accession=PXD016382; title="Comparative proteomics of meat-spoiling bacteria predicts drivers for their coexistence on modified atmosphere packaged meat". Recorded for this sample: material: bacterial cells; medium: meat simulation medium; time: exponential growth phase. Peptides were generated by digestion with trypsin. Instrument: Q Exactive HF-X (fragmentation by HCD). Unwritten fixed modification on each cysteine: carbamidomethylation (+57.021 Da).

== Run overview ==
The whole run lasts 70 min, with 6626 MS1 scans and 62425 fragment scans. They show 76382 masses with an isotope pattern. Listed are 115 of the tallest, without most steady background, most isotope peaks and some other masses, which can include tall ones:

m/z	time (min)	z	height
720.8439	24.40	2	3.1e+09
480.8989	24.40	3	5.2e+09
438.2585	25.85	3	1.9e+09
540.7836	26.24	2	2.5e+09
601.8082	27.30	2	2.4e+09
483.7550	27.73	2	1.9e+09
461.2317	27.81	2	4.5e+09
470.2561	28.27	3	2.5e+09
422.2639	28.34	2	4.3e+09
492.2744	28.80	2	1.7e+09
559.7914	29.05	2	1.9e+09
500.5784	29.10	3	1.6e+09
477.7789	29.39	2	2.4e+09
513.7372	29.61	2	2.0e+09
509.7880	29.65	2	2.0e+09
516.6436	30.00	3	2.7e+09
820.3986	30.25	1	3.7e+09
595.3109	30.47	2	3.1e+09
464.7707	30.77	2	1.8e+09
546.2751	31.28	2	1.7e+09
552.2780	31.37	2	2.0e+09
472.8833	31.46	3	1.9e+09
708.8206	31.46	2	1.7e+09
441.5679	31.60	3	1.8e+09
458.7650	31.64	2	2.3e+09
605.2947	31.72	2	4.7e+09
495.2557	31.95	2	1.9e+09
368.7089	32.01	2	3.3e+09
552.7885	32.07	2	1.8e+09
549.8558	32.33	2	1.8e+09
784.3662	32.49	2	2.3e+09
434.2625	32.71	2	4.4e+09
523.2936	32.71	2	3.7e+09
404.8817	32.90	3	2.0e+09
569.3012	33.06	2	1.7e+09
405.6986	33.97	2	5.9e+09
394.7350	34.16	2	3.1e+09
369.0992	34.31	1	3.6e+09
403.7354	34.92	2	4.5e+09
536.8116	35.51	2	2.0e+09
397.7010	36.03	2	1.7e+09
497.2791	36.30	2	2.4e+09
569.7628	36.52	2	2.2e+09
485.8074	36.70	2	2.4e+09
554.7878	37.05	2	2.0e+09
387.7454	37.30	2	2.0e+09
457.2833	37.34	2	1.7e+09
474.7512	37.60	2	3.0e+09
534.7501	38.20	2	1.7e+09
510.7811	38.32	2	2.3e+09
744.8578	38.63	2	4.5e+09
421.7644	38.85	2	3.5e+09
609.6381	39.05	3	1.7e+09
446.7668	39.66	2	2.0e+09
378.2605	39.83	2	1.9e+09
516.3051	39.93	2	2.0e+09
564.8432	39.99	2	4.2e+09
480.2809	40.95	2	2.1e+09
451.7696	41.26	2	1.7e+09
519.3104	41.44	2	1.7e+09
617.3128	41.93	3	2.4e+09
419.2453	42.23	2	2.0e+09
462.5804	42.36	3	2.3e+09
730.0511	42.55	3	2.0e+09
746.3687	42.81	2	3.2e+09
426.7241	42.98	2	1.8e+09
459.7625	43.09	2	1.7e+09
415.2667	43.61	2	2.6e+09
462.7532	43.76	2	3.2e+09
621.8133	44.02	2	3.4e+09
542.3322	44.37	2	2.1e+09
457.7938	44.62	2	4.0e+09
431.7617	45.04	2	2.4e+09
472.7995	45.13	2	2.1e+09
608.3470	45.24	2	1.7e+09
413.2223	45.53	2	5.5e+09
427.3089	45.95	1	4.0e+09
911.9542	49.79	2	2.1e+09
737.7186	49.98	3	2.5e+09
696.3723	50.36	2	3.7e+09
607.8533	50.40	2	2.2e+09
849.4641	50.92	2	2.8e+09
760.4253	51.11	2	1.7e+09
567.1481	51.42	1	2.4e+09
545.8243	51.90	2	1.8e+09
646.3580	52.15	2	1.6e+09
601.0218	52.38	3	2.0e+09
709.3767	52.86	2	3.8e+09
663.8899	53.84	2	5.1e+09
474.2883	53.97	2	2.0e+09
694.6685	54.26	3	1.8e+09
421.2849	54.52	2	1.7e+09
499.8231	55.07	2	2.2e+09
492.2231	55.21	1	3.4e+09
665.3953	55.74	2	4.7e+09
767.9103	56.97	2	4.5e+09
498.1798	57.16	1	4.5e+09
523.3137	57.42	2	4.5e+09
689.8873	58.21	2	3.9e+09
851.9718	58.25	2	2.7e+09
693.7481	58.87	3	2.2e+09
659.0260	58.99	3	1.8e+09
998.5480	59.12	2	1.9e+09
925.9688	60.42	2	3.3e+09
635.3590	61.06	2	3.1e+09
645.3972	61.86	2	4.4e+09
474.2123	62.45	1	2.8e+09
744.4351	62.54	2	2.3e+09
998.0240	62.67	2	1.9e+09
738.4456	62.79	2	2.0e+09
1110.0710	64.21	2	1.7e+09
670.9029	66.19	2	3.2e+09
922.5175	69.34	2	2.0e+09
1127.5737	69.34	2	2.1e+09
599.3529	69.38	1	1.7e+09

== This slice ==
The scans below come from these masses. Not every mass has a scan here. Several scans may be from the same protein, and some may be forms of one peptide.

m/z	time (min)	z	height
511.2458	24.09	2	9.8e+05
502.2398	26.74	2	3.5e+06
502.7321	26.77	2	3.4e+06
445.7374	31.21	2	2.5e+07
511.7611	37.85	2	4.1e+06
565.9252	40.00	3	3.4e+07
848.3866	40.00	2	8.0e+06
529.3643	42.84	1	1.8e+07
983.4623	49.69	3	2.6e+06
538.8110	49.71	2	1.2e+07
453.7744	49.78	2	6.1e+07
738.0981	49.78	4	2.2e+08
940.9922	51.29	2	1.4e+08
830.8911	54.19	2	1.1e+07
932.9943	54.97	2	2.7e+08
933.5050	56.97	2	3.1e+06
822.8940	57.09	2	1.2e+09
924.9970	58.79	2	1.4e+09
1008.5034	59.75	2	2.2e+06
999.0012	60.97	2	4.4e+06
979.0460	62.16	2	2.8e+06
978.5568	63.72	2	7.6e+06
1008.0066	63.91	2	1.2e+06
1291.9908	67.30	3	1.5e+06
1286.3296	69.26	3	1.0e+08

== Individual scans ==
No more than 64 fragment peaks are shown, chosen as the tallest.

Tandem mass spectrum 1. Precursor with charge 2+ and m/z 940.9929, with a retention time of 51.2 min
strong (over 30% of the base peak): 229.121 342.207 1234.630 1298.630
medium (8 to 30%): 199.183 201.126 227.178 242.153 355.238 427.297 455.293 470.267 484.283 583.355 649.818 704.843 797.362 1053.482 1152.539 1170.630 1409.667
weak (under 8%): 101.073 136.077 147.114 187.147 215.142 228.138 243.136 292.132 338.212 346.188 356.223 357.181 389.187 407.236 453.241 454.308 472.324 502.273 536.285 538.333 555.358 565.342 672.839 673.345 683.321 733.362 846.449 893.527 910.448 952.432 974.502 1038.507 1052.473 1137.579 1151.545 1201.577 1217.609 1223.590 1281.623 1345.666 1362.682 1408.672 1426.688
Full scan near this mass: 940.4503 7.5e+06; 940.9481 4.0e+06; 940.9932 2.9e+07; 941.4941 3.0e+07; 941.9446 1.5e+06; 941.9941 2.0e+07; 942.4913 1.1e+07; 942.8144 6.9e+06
Call: VELLQPYQINM(ox)EM(ox)IK (confidence 99%)
Labelled peaks:
101.073  imm. Q
136.077  imm. Y
147.114  y1
199.183  int LL-CO
201.126  a2
215.142  int EL-CO
227.178  int LL
228.138  int IN
229.121  b2
242.153  int LQ
243.136  int EL
292.132  int YQ
338.212  int ELL-H2O
342.207  b3
355.238  int LLQ
356.223  int ELL
389.187  int QPY
407.236  y3
427.297  a4
455.293  b4
484.283  int ELLQ
502.273  int LQPY
536.285  y4
555.358  a5
565.342  b5-H2O
583.355  b5
649.818  y10²⁺
683.321  y5
704.843  y11-H2O²⁺
733.362  y6-CH4SO
797.362  y6
846.449  y7-CH4SO
910.448  y7
1038.507  y8
1137.579  y9-CH4SO
1201.577  y9
1234.630  y10-CH4SO
1298.630  y10
1362.682  y11-CH4SO
1408.672  y11-H2O
1409.667  y11-NH3
1426.688  y11

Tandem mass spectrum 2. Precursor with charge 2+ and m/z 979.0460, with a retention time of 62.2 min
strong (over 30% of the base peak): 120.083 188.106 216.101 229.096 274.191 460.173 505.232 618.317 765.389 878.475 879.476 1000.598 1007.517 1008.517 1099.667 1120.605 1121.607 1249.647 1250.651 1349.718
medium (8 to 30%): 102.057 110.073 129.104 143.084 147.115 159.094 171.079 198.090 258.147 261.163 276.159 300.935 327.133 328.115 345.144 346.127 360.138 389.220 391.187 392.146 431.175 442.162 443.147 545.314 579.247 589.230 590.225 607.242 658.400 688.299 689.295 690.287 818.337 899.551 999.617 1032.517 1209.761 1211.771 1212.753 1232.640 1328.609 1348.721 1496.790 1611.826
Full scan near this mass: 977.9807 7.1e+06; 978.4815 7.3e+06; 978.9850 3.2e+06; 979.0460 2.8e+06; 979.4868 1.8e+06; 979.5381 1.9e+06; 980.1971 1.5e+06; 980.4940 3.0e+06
Call: NNMANSLLVTGAILGVN(deam)VR (confidence 99%)
Labelled peaks:
229.096  b2
274.191  y2
360.138  b3
389.220  y3
431.175  b4
545.314  y5
658.400  y6
899.551  y9
1000.598  y10
1099.667  y11
1212.753  y12

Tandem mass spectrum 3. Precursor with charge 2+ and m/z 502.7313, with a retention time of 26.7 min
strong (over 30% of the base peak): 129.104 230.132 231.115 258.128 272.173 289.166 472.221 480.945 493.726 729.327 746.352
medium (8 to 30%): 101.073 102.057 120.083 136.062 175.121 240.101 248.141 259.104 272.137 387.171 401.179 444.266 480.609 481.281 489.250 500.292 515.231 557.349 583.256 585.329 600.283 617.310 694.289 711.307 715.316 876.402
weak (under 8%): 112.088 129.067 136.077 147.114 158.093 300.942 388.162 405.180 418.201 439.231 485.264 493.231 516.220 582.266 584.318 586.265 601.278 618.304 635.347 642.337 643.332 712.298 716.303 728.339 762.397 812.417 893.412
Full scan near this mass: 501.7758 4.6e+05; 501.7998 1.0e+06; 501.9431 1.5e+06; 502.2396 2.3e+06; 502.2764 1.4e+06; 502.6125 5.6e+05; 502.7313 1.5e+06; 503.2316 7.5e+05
Call: (pyro)-QFEQAENR (confidence 99%)
Labelled peaks:
101.073  imm. Q
102.057  imm. E
112.088  imm. R-NH3
120.083  imm. F
158.093  y1-NH3
175.121  y1
231.115  a2
259.104  b2
272.137  y2-NH3
289.166  y2
387.171  int FEQ-H2O
388.162  b3
401.179  y3-NH3
405.180  int FEQ
418.201  y3
472.221  y4-NH3
489.250  y4
493.726  p-H2O²⁺
516.220  b4
600.283  y5-NH3
617.310  y5
716.303  b6
728.339  y6-H2O
729.327  y6-NH3
746.352  y6
876.402  y7-NH3
893.412  y7

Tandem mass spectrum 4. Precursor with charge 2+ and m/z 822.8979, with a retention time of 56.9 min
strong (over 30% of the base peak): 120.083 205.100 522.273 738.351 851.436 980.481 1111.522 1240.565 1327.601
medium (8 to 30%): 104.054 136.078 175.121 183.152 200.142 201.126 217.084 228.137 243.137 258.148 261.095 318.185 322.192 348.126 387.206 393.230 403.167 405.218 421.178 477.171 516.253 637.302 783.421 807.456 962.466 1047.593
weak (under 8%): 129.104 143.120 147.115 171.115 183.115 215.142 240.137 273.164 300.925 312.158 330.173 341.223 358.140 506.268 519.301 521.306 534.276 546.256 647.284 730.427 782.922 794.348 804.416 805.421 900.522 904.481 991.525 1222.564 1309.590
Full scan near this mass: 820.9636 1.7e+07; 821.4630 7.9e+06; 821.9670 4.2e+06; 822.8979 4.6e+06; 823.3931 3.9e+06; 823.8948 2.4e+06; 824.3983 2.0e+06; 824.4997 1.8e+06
Call: FGISEMEITDEAFR (confidence 99%)
Labelled peaks:
104.054  imm. M
120.083  imm. F
143.120  int GI-CO
171.115  int GI
175.121  y1
183.115  int IS-H2O
201.126  int IS
205.100  b2
215.142  int IT
217.084  int SE
240.137  int GIS-H2O
243.137  int EI
258.148  int GIS
261.095  int EM
312.158  int ISE-H2O
318.185  b3
322.192  y2
330.173  int ISE
348.126  int SEM
387.206  b4-H2O
393.230  y3
405.218  b4
477.171  int SEME
516.253  b5-H2O
522.273  y4
637.302  y5
738.351  y6
794.348  b7
851.436  y7
962.466  y8-H2O
980.481  y8
1111.522  y9
1222.564  y10-H2O
1240.565  y10
1309.590  y11-H2O
1327.601  y11

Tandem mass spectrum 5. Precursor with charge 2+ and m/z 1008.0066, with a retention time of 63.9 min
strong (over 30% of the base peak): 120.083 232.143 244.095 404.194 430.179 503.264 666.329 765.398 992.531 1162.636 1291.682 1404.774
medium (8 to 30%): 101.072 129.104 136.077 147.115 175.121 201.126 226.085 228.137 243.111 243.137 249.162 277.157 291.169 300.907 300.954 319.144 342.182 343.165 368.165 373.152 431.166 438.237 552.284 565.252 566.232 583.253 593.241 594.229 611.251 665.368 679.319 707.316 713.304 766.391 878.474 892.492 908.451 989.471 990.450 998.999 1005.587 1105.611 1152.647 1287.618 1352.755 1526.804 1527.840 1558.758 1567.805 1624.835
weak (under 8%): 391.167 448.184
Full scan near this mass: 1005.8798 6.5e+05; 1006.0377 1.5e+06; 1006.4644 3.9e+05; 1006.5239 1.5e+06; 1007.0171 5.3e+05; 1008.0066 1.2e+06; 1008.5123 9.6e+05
Call: ENFGYLEGINLVYVGDGR (confidence 99%)
Labelled peaks:
120.083  imm. F
136.077  imm. Y
175.121  y1
226.085  b2-H2O
228.137  int IN
232.143  y2
243.137  int LE
244.095  b2
249.162  int YL-CO
277.157  int YL
319.144  int NFG
368.165  int FGY
373.152  b3-H2O
391.167  b3
404.194  y4
430.179  b4-H2O
431.166  b4-NH3
448.184  b4
503.264  y5
593.241  b5-H2O
594.229  b5-NH3
611.251  b5
666.329  y6
707.316  b6-NH3
765.398  y7
878.474  y8
992.531  y9
998.999  p-H2O²⁺
1105.611  y10
1162.636  y11
1291.682  y12
1404.774  y13
1624.835  y15

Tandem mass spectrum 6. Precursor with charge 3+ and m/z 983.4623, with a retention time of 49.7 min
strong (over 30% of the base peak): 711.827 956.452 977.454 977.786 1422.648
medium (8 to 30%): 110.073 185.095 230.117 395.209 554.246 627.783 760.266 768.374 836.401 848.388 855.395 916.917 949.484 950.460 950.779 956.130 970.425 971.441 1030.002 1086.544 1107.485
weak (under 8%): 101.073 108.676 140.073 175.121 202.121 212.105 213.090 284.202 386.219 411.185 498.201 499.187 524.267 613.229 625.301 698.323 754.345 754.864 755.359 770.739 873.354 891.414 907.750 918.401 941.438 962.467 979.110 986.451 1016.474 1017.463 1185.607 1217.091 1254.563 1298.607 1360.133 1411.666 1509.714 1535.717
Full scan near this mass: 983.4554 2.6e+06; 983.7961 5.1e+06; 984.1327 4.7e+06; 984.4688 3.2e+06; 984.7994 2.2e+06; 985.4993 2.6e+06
Call: QTGNEN(deam)MIILHCLPAFHDTETEYGR selected as M+1 (confidence 35%); QTGN(deam)ENMIILHCLPAFHDTETEYGR selected as M+1 (confidence 30%); QTGNENMIILHCLPAFHDTETEYGR selected as M+2 (confidence 20%)
A deamidated peptide is hard to tell from a heavier isotope of the unmodified one.
Labelled peaks for the first candidate:
101.073  a1
110.073  imm. H
175.121  y1
202.121  a2
212.105  b2-H2O
213.090  b2-NH3
230.117  b2
395.209  y3
411.185  int LHC
554.246  y9²⁺
625.301  y5
627.783  y10²⁺
711.827  y12²⁺
754.345  y6
754.864  b13-NH3²⁺
768.374  y13²⁺
848.388  y14²⁺
855.395  y7
916.917  y15²⁺
970.425  y8
977.454  p-NH3³⁺
977.786  p-NH3³⁺ 13C
1030.002  y17²⁺
1086.544  y18²⁺
1107.485  y9
1254.563  y10
1422.648  y12

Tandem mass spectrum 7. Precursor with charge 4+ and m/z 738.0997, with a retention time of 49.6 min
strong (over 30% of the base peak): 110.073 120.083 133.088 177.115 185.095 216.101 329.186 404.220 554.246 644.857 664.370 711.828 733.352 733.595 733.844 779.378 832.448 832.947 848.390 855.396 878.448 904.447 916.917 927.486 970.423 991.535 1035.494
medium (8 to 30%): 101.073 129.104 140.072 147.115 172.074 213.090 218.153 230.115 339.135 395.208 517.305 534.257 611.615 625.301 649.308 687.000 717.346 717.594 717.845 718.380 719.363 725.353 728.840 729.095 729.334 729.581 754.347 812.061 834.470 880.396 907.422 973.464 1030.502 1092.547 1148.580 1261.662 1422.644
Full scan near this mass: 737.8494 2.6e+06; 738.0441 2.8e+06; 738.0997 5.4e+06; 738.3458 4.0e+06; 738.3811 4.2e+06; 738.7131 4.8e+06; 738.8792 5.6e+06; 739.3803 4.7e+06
Call: QTGNEN(deam)MIILHCLPAFHDTETEYGR selected as M+2 (confidence 40%); QTGN(deam)ENMIILHCLPAFHDTETEYGR selected as M+2 (confidence 35%); Q(deam)TGNENMIILHCLPAFHDTETEYGR selected as M+2 (confidence 10%)
Labelled peaks for the first candidate:
101.073  a1
110.073  imm. H
120.083  imm. F
213.090  b2-NH3
230.115  b2
395.208  y3
554.246  y9²⁺
611.615  y15³⁺
625.301  y5
649.308  y16³⁺
687.000  y17³⁺
711.828  y12²⁺
754.347  y6
848.390  y14²⁺
855.396  y7
916.917  y15²⁺
970.423  y8
973.464  y16²⁺
1422.644  y12

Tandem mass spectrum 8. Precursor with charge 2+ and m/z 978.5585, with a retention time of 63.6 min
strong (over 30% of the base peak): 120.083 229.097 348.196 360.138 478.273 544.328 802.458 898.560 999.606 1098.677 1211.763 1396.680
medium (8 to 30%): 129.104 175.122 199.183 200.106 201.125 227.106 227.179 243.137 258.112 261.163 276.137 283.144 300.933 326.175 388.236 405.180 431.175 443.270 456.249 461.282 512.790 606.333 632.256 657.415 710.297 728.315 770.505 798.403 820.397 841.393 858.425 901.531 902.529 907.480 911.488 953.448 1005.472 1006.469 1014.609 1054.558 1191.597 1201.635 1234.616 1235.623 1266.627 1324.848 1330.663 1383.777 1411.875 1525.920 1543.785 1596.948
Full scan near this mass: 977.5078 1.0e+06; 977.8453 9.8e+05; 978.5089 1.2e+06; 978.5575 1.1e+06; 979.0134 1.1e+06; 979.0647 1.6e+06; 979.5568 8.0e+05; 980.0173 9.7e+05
Compared with scan 2, this peptide measures about 0.98 Da lighter. Recurring here: that scan's b2, b3 and b4. Shifted by that mass: scan 2's y3 to 388.236, y5 to 544.328, y6 to 657.415, y9 to 898.560, y10 to 999.606.
Call: NNMANSLLVTGAILGVNVR (confidence 90%)
Labelled peaks:
175.122  y1
199.183  int LL-CO
201.125  int SL
227.179  int LL
229.097  b2
360.138  b3
388.236  y3
431.175  b4
544.328  y5
632.256  b6
657.415  y6
728.315  b7-NH3
770.505  y7
841.393  b8-NH3
858.425  b8
898.560  y9
999.606  y10
1098.677  y11
1211.763  y12
1324.848  y13
1411.875  y14
1525.920  y15
1596.948  y16
Likely co-fragmented peptide: QATINVEFFPVMAGSAFK/2 at m/z 979.00, with b2 200.106, y9 907.480, y10 1054.558, y12 1330.663, y14 1543.785

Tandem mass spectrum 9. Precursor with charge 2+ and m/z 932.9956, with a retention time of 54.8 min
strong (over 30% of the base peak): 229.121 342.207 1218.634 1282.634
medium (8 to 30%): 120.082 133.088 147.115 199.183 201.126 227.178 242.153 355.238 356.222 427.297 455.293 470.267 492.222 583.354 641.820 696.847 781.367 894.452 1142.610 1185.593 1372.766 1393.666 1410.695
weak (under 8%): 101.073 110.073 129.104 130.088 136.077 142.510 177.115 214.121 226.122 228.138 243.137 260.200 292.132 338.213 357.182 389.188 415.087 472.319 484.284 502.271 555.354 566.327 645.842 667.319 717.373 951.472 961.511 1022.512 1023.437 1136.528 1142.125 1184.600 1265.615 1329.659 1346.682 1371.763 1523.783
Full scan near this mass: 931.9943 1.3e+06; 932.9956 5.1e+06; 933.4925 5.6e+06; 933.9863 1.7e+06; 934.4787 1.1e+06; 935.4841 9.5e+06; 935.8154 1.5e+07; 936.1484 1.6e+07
Relative to scan 1, the neutral mass is about 15.99 Da lighter. Shared peaks include scan 1's b2, b3, b4, b5 and y1. Moved by the same mass: scan 1's y5 to 667.319, y6 to 781.367, y7 to 894.452, y8 to 1022.512, y10 to 1282.634.
Call: VELLQPYQINM(ox)EMIK (confidence 85%); VELLQPYQINMEM(ox)IK (confidence 15%)
Too few site-determining ions to place the modification firmly.
Labelled peaks for the first candidate:
101.073  imm. Q
129.104  y1-H2O
130.088  y1-NH3
136.077  imm. Y
147.115  y1
199.183  int LL-CO
201.126  a2
226.122  int QP
227.178  int LL
228.138  int IN
229.121  b2
242.153  int LQ
243.137  int EL
260.200  y2
292.132  int YQ
338.213  int ELL-H2O
342.207  b3
355.238  int LLQ
356.222  int ELL
389.188  int QPY
427.297  a4
455.293  b4
484.284  int ELLQ
502.271  y4-H2O
555.354  a5
566.327  b5-NH3
583.354  b5
641.820  y10²⁺
667.319  y5
696.847  y11-H2O²⁺
717.373  y6-CH4SO
781.367  y6
894.452  y7
1022.512  y8
1218.634  y10-CH4SO
1265.615  y10-NH3
1282.634  y10
1393.666  y11-NH3
1410.695  y11
1523.783  y12

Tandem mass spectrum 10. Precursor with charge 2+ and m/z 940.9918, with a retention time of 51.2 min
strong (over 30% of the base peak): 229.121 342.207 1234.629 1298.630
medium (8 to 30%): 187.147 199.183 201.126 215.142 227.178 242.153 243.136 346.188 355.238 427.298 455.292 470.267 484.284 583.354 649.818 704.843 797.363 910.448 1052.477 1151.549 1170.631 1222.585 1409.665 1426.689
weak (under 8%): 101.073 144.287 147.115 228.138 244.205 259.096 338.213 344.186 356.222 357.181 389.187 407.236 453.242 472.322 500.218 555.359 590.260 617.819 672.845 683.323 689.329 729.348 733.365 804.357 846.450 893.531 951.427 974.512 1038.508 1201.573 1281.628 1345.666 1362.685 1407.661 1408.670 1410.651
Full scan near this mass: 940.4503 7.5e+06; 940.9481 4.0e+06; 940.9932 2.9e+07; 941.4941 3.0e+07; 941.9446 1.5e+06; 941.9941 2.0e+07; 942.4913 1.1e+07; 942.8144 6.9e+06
The same precursor as scan 1 and at about the same time. Recurring here: that scan's y5, y6, y7, y8, y9, y10, y10²⁺ and y11.
Call: VELLQPYQINM(ox)EM(ox)IK (confidence 99%)
Labelled peaks:
101.073  imm. Q
147.115  y1
199.183  int LL-CO
201.126  a2
227.178  int LL
228.138  int IN
229.121  b2
242.153  int LQ
243.136  int EL
338.213  int ELL-H2O
342.207  b3
355.238  int LLQ
356.222  int ELL
389.187  int QPY
407.236  y3
427.298  a4
455.292  b4
484.284  int ELLQ
555.359  a5
583.354  b5
617.819  y10-CH4SO²⁺
649.818  y10²⁺
683.323  y5
704.843  y11-H2O²⁺
733.365  y6-CH4SO
797.363  y6
846.450  y7-CH4SO
910.448  y7
974.512  y8-CH4SO
1038.508  y8
1201.573  y9
1234.629  y10-CH4SO
1298.630  y10
1362.685  y11-CH4SO
1408.670  y11-H2O
1409.665  y11-NH3
1426.689  y11
Likely co-fragmented peptide: TLEEGQAVTFDVEDGNR/2 at m/z 940.44, with b2 215.142, b3 344.186, y3 346.188, y5 590.260, y6 689.329, b7 729.348, y7 804.357, y8 951.427, y9 1052.477, y10 1151.549, y11 1222.585, y13 1407.661

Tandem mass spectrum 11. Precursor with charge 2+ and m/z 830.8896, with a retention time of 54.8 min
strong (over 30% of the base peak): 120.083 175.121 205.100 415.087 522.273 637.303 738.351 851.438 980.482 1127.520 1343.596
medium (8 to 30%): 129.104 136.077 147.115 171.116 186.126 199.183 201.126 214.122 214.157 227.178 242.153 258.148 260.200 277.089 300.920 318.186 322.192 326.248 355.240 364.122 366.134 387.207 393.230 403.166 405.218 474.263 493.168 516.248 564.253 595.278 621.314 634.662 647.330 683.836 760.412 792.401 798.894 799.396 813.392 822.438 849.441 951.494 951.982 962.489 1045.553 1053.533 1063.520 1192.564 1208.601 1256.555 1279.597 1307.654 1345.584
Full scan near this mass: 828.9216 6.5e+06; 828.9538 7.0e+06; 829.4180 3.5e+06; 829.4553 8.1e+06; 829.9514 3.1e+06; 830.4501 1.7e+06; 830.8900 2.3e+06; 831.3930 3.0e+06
Compared with scan 4, the neutral mass is about 15.98 Da heavier. The peaks in common include that scan's y1, y2, y3, y4, y5, y6, y7 and y8. Moved by the same mass: scan 4's y9 to 1127.520, y10 to 1256.555, y11 to 1343.596.
Call: FGISEM(ox)EITDEAFR (confidence 99%)
Labelled peaks:
120.083  imm. F
171.116  int GI
175.121  y1
201.126  int IS
205.100  b2
258.148  int GIS
277.089  int EM(ox)
318.186  b3
322.192  y2
364.122  int SEM(ox)
387.207  b4-H2O
393.230  y3
405.218  b4
493.168  int SEM(ox)E
516.248  b5-H2O
522.273  y4
637.303  y5
738.351  y6
798.894  p-CH4SO²⁺
799.396  p-CH4SO²⁺ 13C
851.438  y7
980.482  y8
1063.520  y9-CH4SO
1127.520  y9
1192.564  y10-CH4SO
1256.555  y10
1279.597  y11-CH4SO
1343.596  y11

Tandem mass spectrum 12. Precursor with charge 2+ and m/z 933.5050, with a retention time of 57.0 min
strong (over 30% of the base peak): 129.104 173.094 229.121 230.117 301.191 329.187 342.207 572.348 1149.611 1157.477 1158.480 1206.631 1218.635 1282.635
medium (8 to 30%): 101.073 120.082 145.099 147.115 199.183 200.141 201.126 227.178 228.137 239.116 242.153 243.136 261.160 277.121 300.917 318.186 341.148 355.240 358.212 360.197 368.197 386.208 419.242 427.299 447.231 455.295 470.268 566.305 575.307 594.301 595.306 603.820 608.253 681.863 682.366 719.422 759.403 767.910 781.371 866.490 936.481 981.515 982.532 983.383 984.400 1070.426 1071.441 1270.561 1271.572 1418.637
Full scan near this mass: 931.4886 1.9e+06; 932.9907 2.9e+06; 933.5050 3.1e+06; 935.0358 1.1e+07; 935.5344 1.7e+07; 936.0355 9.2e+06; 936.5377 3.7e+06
Call: VELLQPYQINM(ox)EMIK selected as M+1 (confidence 30%); VELLQPYQINMEM(ox)IK selected as M+1 (confidence 30%)
Too few site-determining ions to place the modification firmly.
Labelled peaks for the first candidate:
101.073  imm. Q
129.104  y1-H2O
147.115  y1
201.126  a2
229.121  b2
342.207  b3
427.299  a4
455.295  b4
781.371  y6
1218.635  y10-CH4SO
1282.635  y10

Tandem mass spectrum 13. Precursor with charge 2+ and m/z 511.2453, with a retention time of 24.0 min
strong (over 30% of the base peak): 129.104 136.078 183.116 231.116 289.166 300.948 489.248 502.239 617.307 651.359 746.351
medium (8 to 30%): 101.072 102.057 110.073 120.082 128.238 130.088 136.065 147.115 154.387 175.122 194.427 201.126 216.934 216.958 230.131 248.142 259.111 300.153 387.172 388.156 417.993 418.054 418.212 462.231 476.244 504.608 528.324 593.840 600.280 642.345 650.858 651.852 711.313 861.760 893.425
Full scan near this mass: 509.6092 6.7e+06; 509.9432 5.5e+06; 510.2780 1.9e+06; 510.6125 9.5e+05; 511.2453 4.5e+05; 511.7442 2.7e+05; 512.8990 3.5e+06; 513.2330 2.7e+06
Relative to scan 3, this peptide measures about 17.03 Da heavier. Recurring here: that scan's y1, y2, y3, y4, y5, y6 and y7.
Call: QFEQAENR (confidence 99%)
Labelled peaks:
101.072  a1
102.057  imm. E
120.082  imm. F
175.122  y1
248.142  a2
259.111  b2-NH3
289.166  y2
300.153  y5-H2O²⁺
387.172  b3-H2O
388.156  b3-NH3
418.212  y3
489.248  y4
502.239  p-H2O²⁺
600.280  y5-NH3
617.307  y5
746.351  y6
893.425  y7

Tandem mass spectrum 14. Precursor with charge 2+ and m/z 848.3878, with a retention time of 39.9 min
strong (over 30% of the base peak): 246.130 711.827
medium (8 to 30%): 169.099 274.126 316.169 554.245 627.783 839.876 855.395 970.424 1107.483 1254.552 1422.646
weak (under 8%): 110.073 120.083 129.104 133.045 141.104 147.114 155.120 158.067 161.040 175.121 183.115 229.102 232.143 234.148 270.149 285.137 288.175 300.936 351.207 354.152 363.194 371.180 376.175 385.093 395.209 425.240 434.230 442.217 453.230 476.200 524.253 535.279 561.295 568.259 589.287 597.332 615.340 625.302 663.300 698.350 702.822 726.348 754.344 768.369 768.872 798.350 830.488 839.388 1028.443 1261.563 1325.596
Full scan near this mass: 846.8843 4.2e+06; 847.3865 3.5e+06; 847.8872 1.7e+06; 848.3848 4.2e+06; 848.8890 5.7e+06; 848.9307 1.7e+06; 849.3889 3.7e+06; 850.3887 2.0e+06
Call: CLPAFHDTETEYGR (confidence 99%)
Labelled peaks:
110.073  imm. H
120.083  imm. F
133.045  a1
141.104  int PA-CO
169.099  int PA
175.121  y1
232.143  y2
246.130  a2
274.126  b2
285.137  int FH
316.169  int PAF
371.180  b3
395.209  y3
442.217  b4
453.230  int PAFH
524.253  y4
554.245  y9²⁺
561.295  a5
568.259  int PAFHD
589.287  b5
625.302  y5
627.783  y10²⁺
663.300  y11²⁺
698.350  a6
702.822  y12-H2O²⁺
711.827  y12²⁺
726.348  b6
754.344  y6
768.369  y13²⁺
768.872  y13²⁺ 13C
839.388  p-H2O²⁺
839.876  p-NH3²⁺
855.395  y7
970.424  y8
1107.483  y9
1254.552  y10
1325.596  y11
1422.646  y12

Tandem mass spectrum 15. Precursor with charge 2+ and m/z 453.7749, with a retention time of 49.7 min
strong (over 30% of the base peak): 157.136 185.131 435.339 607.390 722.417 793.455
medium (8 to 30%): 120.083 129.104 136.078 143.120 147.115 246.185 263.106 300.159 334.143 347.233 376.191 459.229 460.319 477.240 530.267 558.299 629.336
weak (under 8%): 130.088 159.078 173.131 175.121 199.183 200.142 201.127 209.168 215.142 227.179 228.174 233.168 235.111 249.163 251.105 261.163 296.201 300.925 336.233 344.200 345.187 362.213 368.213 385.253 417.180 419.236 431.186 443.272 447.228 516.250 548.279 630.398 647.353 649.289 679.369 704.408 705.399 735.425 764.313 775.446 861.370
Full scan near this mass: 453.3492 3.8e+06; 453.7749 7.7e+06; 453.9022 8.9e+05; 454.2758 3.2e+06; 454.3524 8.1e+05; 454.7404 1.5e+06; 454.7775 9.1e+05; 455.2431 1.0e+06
Call: IADFLTVK (confidence 99%)
Labelled peaks:
120.083  imm. F
129.104  y1-H2O
130.088  y1-NH3
147.115  y1
157.136  a2
173.131  int TV-CO
185.131  b2
201.127  int TV
215.142  int LT
228.174  y2-H2O
233.168  int FL-CO
235.111  int DF-CO
246.185  y2
261.163  int FL
263.106  int DF
300.159  b3
334.143  int ADF
344.200  int FLT-H2O
347.233  y3
362.213  int FLT
376.191  int DFL
419.236  a4
447.228  b4
460.319  y4
477.240  int DFLT
607.390  y5
704.408  y6-H2O
722.417  y6
775.446  y7-H2O
793.455  y7

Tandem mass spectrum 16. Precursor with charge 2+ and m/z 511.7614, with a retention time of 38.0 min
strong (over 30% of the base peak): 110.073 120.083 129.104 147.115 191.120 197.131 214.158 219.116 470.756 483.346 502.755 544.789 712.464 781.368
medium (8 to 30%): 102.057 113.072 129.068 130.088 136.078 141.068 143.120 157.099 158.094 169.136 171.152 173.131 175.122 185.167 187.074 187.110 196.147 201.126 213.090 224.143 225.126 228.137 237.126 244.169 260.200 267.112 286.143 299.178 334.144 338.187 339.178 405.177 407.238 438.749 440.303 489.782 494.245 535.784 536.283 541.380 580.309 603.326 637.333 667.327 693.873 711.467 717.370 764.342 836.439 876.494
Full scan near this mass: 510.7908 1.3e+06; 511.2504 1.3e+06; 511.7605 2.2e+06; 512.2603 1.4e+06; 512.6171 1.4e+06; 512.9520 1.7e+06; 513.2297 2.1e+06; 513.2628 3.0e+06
Against scan 9, this peptide measures about 842.47 Da lighter. The peaks in common include that scan's y1, y2, y5 and y6.
Call: QINMEM(ox)IK (confidence 99%)
Labelled peaks:
102.057  imm. E
129.104  y1-H2O
130.088  y1-NH3
147.115  y1
214.158  a2
224.143  b2-H2O
225.126  b2-NH3
260.200  y2
338.187  b3-H2O
407.238  y3
502.755  p-H2O²⁺
536.283  y4
603.326  y5-CH4SO
667.327  y5
717.370  y6-CH4SO
764.342  y6-NH3
781.368  y6

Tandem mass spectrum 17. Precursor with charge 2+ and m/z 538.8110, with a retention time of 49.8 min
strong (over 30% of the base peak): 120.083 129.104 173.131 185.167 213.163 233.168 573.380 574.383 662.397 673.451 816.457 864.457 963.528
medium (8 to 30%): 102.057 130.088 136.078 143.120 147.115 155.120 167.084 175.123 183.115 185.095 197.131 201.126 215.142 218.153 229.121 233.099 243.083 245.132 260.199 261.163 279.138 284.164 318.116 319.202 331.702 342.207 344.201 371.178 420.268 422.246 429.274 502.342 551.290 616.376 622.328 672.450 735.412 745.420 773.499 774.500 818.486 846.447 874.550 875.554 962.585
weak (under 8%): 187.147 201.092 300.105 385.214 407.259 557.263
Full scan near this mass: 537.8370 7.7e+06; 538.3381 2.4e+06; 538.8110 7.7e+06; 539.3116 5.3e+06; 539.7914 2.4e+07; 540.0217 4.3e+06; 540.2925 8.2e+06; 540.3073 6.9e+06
Call: IVELAEGFAK (confidence 99%)
Labelled peaks:
102.057  imm. E
120.083  imm. F
129.104  y1-H2O
130.088  y1-NH3
147.115  y1
185.167  a2
201.126  y2-NH3
213.163  b2
218.153  y2
342.207  b3
422.246  y4
551.290  y5
622.328  y6
735.412  y7
846.447  y8-H2O
864.457  y8
963.528  y9

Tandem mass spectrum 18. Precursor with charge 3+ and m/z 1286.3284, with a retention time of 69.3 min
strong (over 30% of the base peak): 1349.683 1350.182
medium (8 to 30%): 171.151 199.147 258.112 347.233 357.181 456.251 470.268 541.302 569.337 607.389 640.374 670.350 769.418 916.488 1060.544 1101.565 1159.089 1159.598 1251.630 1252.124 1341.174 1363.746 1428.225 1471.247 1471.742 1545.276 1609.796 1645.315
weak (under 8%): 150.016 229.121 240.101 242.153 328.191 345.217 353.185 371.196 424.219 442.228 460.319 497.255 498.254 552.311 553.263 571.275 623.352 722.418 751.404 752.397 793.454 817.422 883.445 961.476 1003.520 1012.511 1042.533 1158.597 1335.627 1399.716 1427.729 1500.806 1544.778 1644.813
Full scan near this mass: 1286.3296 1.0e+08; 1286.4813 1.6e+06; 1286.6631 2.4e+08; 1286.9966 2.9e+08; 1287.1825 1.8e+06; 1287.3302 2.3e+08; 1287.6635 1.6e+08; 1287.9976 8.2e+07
Compared with scan 15, the neutral mass is about 2950.43 Da heavier. The peaks in common include scan 15's y3, y4, y5, y6 and y7.
Call: VVEQLAEFSGVPVWNGLTDEWHPTQMIADFLTVK (confidence 99%)
Labelled peaks:
171.151  a2
199.147  b2
229.121  int VE
240.101  int EQ-H2O
242.153  int QL
258.112  int EQ
328.191  b3
347.233  y3
353.185  int EQL-H2O
357.181  int VEQ
371.196  int EQL
456.251  b4
460.319  y4
470.268  int VEQL
497.255  int PVWN
552.311  b5-NH3
569.337  b5
607.389  y5
623.352  b6-NH3
640.374  b6
722.418  y6
751.404  b7-H2O
752.397  b7-NH3
769.418  b7
793.454  y7
916.488  b8
1003.520  b9
1042.533  b10-H2O
1060.544  b10
1101.565  y19²⁺
1251.630  y21²⁺
1252.124  y21²⁺ 13C
1341.174  y23-NH3²⁺
1349.683  y23²⁺
1350.182  y23²⁺ 13C
1363.746  y12
1427.729  y25²⁺
1428.225  y25²⁺ 13C
1471.247  y26²⁺
1471.742  y26²⁺ 13C
1500.806  y13
1544.778  y27²⁺
1545.276  y27²⁺ 13C
1644.813  y29²⁺
1645.315  y29²⁺ 13C

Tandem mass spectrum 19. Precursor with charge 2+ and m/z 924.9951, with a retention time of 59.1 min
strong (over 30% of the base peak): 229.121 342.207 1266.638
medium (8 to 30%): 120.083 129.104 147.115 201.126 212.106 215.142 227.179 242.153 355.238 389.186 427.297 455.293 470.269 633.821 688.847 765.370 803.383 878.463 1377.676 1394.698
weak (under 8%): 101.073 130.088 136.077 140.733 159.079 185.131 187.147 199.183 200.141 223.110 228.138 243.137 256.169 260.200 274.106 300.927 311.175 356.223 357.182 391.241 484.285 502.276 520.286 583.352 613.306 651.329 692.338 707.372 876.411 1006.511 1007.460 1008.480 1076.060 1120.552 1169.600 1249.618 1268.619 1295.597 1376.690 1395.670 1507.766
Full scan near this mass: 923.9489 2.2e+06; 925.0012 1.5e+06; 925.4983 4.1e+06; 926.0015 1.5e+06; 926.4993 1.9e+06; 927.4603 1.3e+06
Relative to scan 9, this peptide measures about 16.00 Da lighter. The peaks in common include scan 9's b2, b3, b4, b5, y1 and y2. Shifted by that mass: that scan's y5 to 651.329, y6 to 765.370, y7 to 878.463, y8 to 1006.511, y10 to 1266.638.
Call: VELLQPYQINMEMIK (confidence 99%)
Labelled peaks:
101.073  imm. Q
129.104  y1-H2O
130.088  y1-NH3
136.077  imm. Y
147.115  y1
199.183  int LL-CO
200.141  int IN-CO
201.126  a2
215.142  int EL-CO
227.179  int LL
228.138  int IN
229.121  b2
242.153  int LQ
243.137  int EL
260.200  y2
342.207  b3
355.238  int LLQ
356.223  int ELL
389.186  int QPY
391.241  y3
427.297  a4
455.293  b4
484.285  int ELLQ
502.276  y4-H2O
520.286  y4
583.352  b5
633.821  y10²⁺
651.329  y5
688.847  y11-H2O²⁺
765.370  y6
878.463  y7
1006.511  y8
1249.618  y10-NH3
1266.638  y10
1376.690  y11-H2O
1377.676  y11-NH3
1394.698  y11

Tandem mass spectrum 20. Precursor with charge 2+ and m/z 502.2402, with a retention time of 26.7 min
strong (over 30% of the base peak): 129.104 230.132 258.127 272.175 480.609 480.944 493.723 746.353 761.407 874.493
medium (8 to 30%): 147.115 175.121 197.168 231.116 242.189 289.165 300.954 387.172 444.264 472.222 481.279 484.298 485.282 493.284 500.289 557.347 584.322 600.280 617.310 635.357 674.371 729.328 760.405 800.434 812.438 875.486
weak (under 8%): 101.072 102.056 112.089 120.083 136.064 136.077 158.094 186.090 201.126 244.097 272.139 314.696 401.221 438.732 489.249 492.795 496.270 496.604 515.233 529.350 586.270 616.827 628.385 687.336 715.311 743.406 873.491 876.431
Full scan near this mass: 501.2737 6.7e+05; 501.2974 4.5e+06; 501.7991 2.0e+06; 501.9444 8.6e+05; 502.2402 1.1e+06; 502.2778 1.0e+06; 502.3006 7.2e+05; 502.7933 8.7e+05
Call: no peptide assigned

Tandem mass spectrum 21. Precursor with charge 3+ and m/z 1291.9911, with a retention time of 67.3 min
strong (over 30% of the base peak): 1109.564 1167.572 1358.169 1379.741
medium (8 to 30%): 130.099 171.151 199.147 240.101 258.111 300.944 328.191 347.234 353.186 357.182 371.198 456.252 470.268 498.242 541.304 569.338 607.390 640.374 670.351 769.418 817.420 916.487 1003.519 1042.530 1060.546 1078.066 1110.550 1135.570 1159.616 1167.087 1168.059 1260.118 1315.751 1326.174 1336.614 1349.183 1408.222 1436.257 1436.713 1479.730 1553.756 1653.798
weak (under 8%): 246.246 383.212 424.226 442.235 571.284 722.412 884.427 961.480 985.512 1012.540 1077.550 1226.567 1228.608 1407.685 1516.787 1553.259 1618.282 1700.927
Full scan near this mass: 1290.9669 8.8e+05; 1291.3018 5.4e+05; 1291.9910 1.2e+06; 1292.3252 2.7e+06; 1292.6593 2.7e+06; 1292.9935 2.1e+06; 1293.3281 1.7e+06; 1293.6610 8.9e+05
Against scan 18, this peptide measures about 16.99 Da heavier. Shared peaks include scan 18's b6, b7, b8, b9, b10, y3, y5 and y6. Shifted by that mass, divided by the ion's charge: scan 18's y21²⁺ to 1260.118, y23²⁺ to 1358.169, y26²⁺ to 1479.730, y27²⁺ to 1553.259.
Call: VVEQLAEFSGVPVWN(deam)GLTDEWHPTQM(ox)IADFLTVK (confidence 95%)
Labelled peaks:
171.151  a2
199.147  b2
240.101  int EQ-H2O
258.111  int EQ
328.191  b3
347.234  y3
353.186  int EQL-H2O
357.182  int VEQ
371.198  int EQL
383.212  int PVW
442.235  int EQLA
456.252  b4
470.268  int VEQL
498.242  int PVWN(deam)
569.338  b5
607.390  y5
640.374  b6
722.412  y6
769.418  b7
916.487  b8
985.512  b9-H2O
1003.519  b9
1042.530  b10-H2O
1060.546  b10
1109.564  y19²⁺
1159.616  b11
1167.087  y20²⁺
1260.118  y21²⁺
1326.174  y23-CH4SO²⁺
1349.183  y23-H2O²⁺
1358.169  y23²⁺
1379.741  y12
1479.730  y26²⁺
1516.787  y13
1553.259  y27²⁺
1553.756  y27²⁺ 13C

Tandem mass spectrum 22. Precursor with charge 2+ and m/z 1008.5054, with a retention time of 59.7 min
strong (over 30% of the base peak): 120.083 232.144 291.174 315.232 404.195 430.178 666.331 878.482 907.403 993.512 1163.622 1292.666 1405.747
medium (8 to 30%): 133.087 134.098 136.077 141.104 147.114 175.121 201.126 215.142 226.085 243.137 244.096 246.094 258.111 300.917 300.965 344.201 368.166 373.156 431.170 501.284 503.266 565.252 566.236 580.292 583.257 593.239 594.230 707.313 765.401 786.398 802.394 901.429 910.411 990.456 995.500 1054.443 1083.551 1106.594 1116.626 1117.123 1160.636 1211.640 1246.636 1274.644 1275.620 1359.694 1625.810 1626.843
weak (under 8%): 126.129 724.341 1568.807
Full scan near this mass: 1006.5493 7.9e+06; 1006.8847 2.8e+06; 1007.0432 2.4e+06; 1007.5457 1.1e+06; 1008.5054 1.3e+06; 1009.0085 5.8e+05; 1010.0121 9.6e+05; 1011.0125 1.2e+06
Relative to scan 5, the neutral mass is about 1.00 Da heavier. Shared peaks include that scan's b2, y1, y2, y4, y5, y6, y7 and y8. Moved by the same mass: scan 5's y9 to 993.512, y10 to 1106.594, y11 to 1163.622, y12 to 1292.666, y13 to 1405.747.
Call: ENFGYLEGIN(deam)LVYVGDGR (confidence 99%)
Labelled peaks:
120.083  imm. F
136.077  imm. Y
175.121  y1
215.142  int LE-CO
226.085  b2-H2O
232.144  y2
243.137  int LE
244.096  b2
368.166  int FGY
373.156  b3-H2O
404.195  y4
430.178  b4-H2O
503.266  y5
593.239  b5-H2O
594.230  b5-NH3
666.331  y6
707.313  b6-NH3
724.341  b6
765.401  y7
878.482  y8
910.411  b8
993.512  y9
1106.594  y10
1163.622  y11
1274.644  y12-H2O
1292.666  y12
1405.747  y13
1568.807  y14

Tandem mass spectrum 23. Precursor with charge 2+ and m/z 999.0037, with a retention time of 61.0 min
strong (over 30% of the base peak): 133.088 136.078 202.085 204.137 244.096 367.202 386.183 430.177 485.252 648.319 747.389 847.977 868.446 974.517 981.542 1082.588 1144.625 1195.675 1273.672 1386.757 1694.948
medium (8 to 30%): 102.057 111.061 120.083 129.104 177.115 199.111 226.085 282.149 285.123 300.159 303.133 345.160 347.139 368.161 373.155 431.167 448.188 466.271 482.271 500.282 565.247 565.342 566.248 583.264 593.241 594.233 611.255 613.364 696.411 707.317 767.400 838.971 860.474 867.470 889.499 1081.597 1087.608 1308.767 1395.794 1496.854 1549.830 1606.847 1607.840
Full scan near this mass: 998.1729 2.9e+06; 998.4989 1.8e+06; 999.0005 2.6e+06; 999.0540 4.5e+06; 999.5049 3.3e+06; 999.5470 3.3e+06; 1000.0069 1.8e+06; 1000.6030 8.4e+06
Against scan 5, this peptide measures about 18.01 Da lighter. Shared peaks include scan 5's b2, b4 and b5. Shifted by that mass: that scan's y4 to 386.183, y5 to 485.252, y6 to 648.319, y7 to 747.389, y8 to 860.474.
Call: ENFGYLEGINLVYVGD(-h2o)GR (confidence 85%)
Labelled peaks:
102.057  a1
120.083  imm. F
136.078  imm. Y
226.085  b2-H2O
244.096  b2
282.149  int LEG-H2O
300.159  int LEG
373.155  b3-H2O
386.183  y4
430.177  b4-H2O
431.167  b4-NH3
448.188  b4
485.252  y5
593.241  b5-H2O
594.233  b5-NH3
611.255  b5
648.319  y6
707.317  b6-NH3
747.389  y7
860.474  y8
974.517  y9
1087.608  y10
1144.625  y11
1273.672  y12
1386.757  y13
1549.830  y14
1606.847  y15
1607.840  y15 13C

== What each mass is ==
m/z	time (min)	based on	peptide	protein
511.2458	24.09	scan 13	QFEQAENR	argF
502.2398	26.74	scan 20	unknown	-
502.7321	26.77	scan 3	(pyro)-QFEQAENR	argF
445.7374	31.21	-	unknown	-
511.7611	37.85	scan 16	QINMEM(ox)IK	argF
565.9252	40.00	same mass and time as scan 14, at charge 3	CLPAFHDTETEYGR	argF
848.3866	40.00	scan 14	CLPAFHDTETEYGR	argF
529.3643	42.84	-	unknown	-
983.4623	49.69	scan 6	QTGNEN(deam)MIILHCLPAFHDTETEYGR selected as M+1 (uncertain)	argF
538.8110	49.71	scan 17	IVELAEGFAK	argF
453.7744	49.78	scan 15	IADFLTVK	argF
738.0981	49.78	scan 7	QTGNEN(deam)MIILHCLPAFHDTETEYGR selected as M+2 (uncertain)	argF
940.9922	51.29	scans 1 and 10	VELLQPYQINM(ox)EM(ox)IK	argF
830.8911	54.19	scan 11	FGISEM(ox)EITDEAFR	argF
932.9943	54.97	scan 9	VELLQPYQINM(ox)EMIK (site uncertain)	argF
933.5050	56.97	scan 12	VELLQPYQINM(ox)EMIK selected as M+1 (only a guess)	argF, if the peptide is right
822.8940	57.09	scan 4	FGISEMEITDEAFR	argF
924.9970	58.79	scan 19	VELLQPYQINMEMIK	argF
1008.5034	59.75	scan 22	ENFGYLEGIN(deam)LVYVGDGR	argF
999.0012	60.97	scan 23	ENFGYLEGINLVYVGD(-h2o)GR	argF
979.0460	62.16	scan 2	NNMANSLLVTGAILGVN(deam)VR	argF
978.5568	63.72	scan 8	NNMANSLLVTGAILGVNVR	argF
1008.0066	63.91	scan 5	ENFGYLEGINLVYVGDGR	argF
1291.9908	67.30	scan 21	VVEQLAEFSGVPVWN(deam)GLTDEWHPTQM(ox)IADFLTVK	argF
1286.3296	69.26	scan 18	VVEQLAEFSGVPVWNGLTDEWHPTQMIADFLTVK	argF

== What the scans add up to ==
- Scans 1, 2, 3, 4, 5, 6, 7, 8, 9, 10, 11, 13, 14, 15, 16, 17, 18, 19, 21, 22 and 23: 11 peptides of Ornithine carbamoyltransferase (argF, A0AAW9K323). These scans cover residues 115-185, 198-207, 247-286, 292-305 and 311-318 of its 338 residues. Scan 12 may belong here too.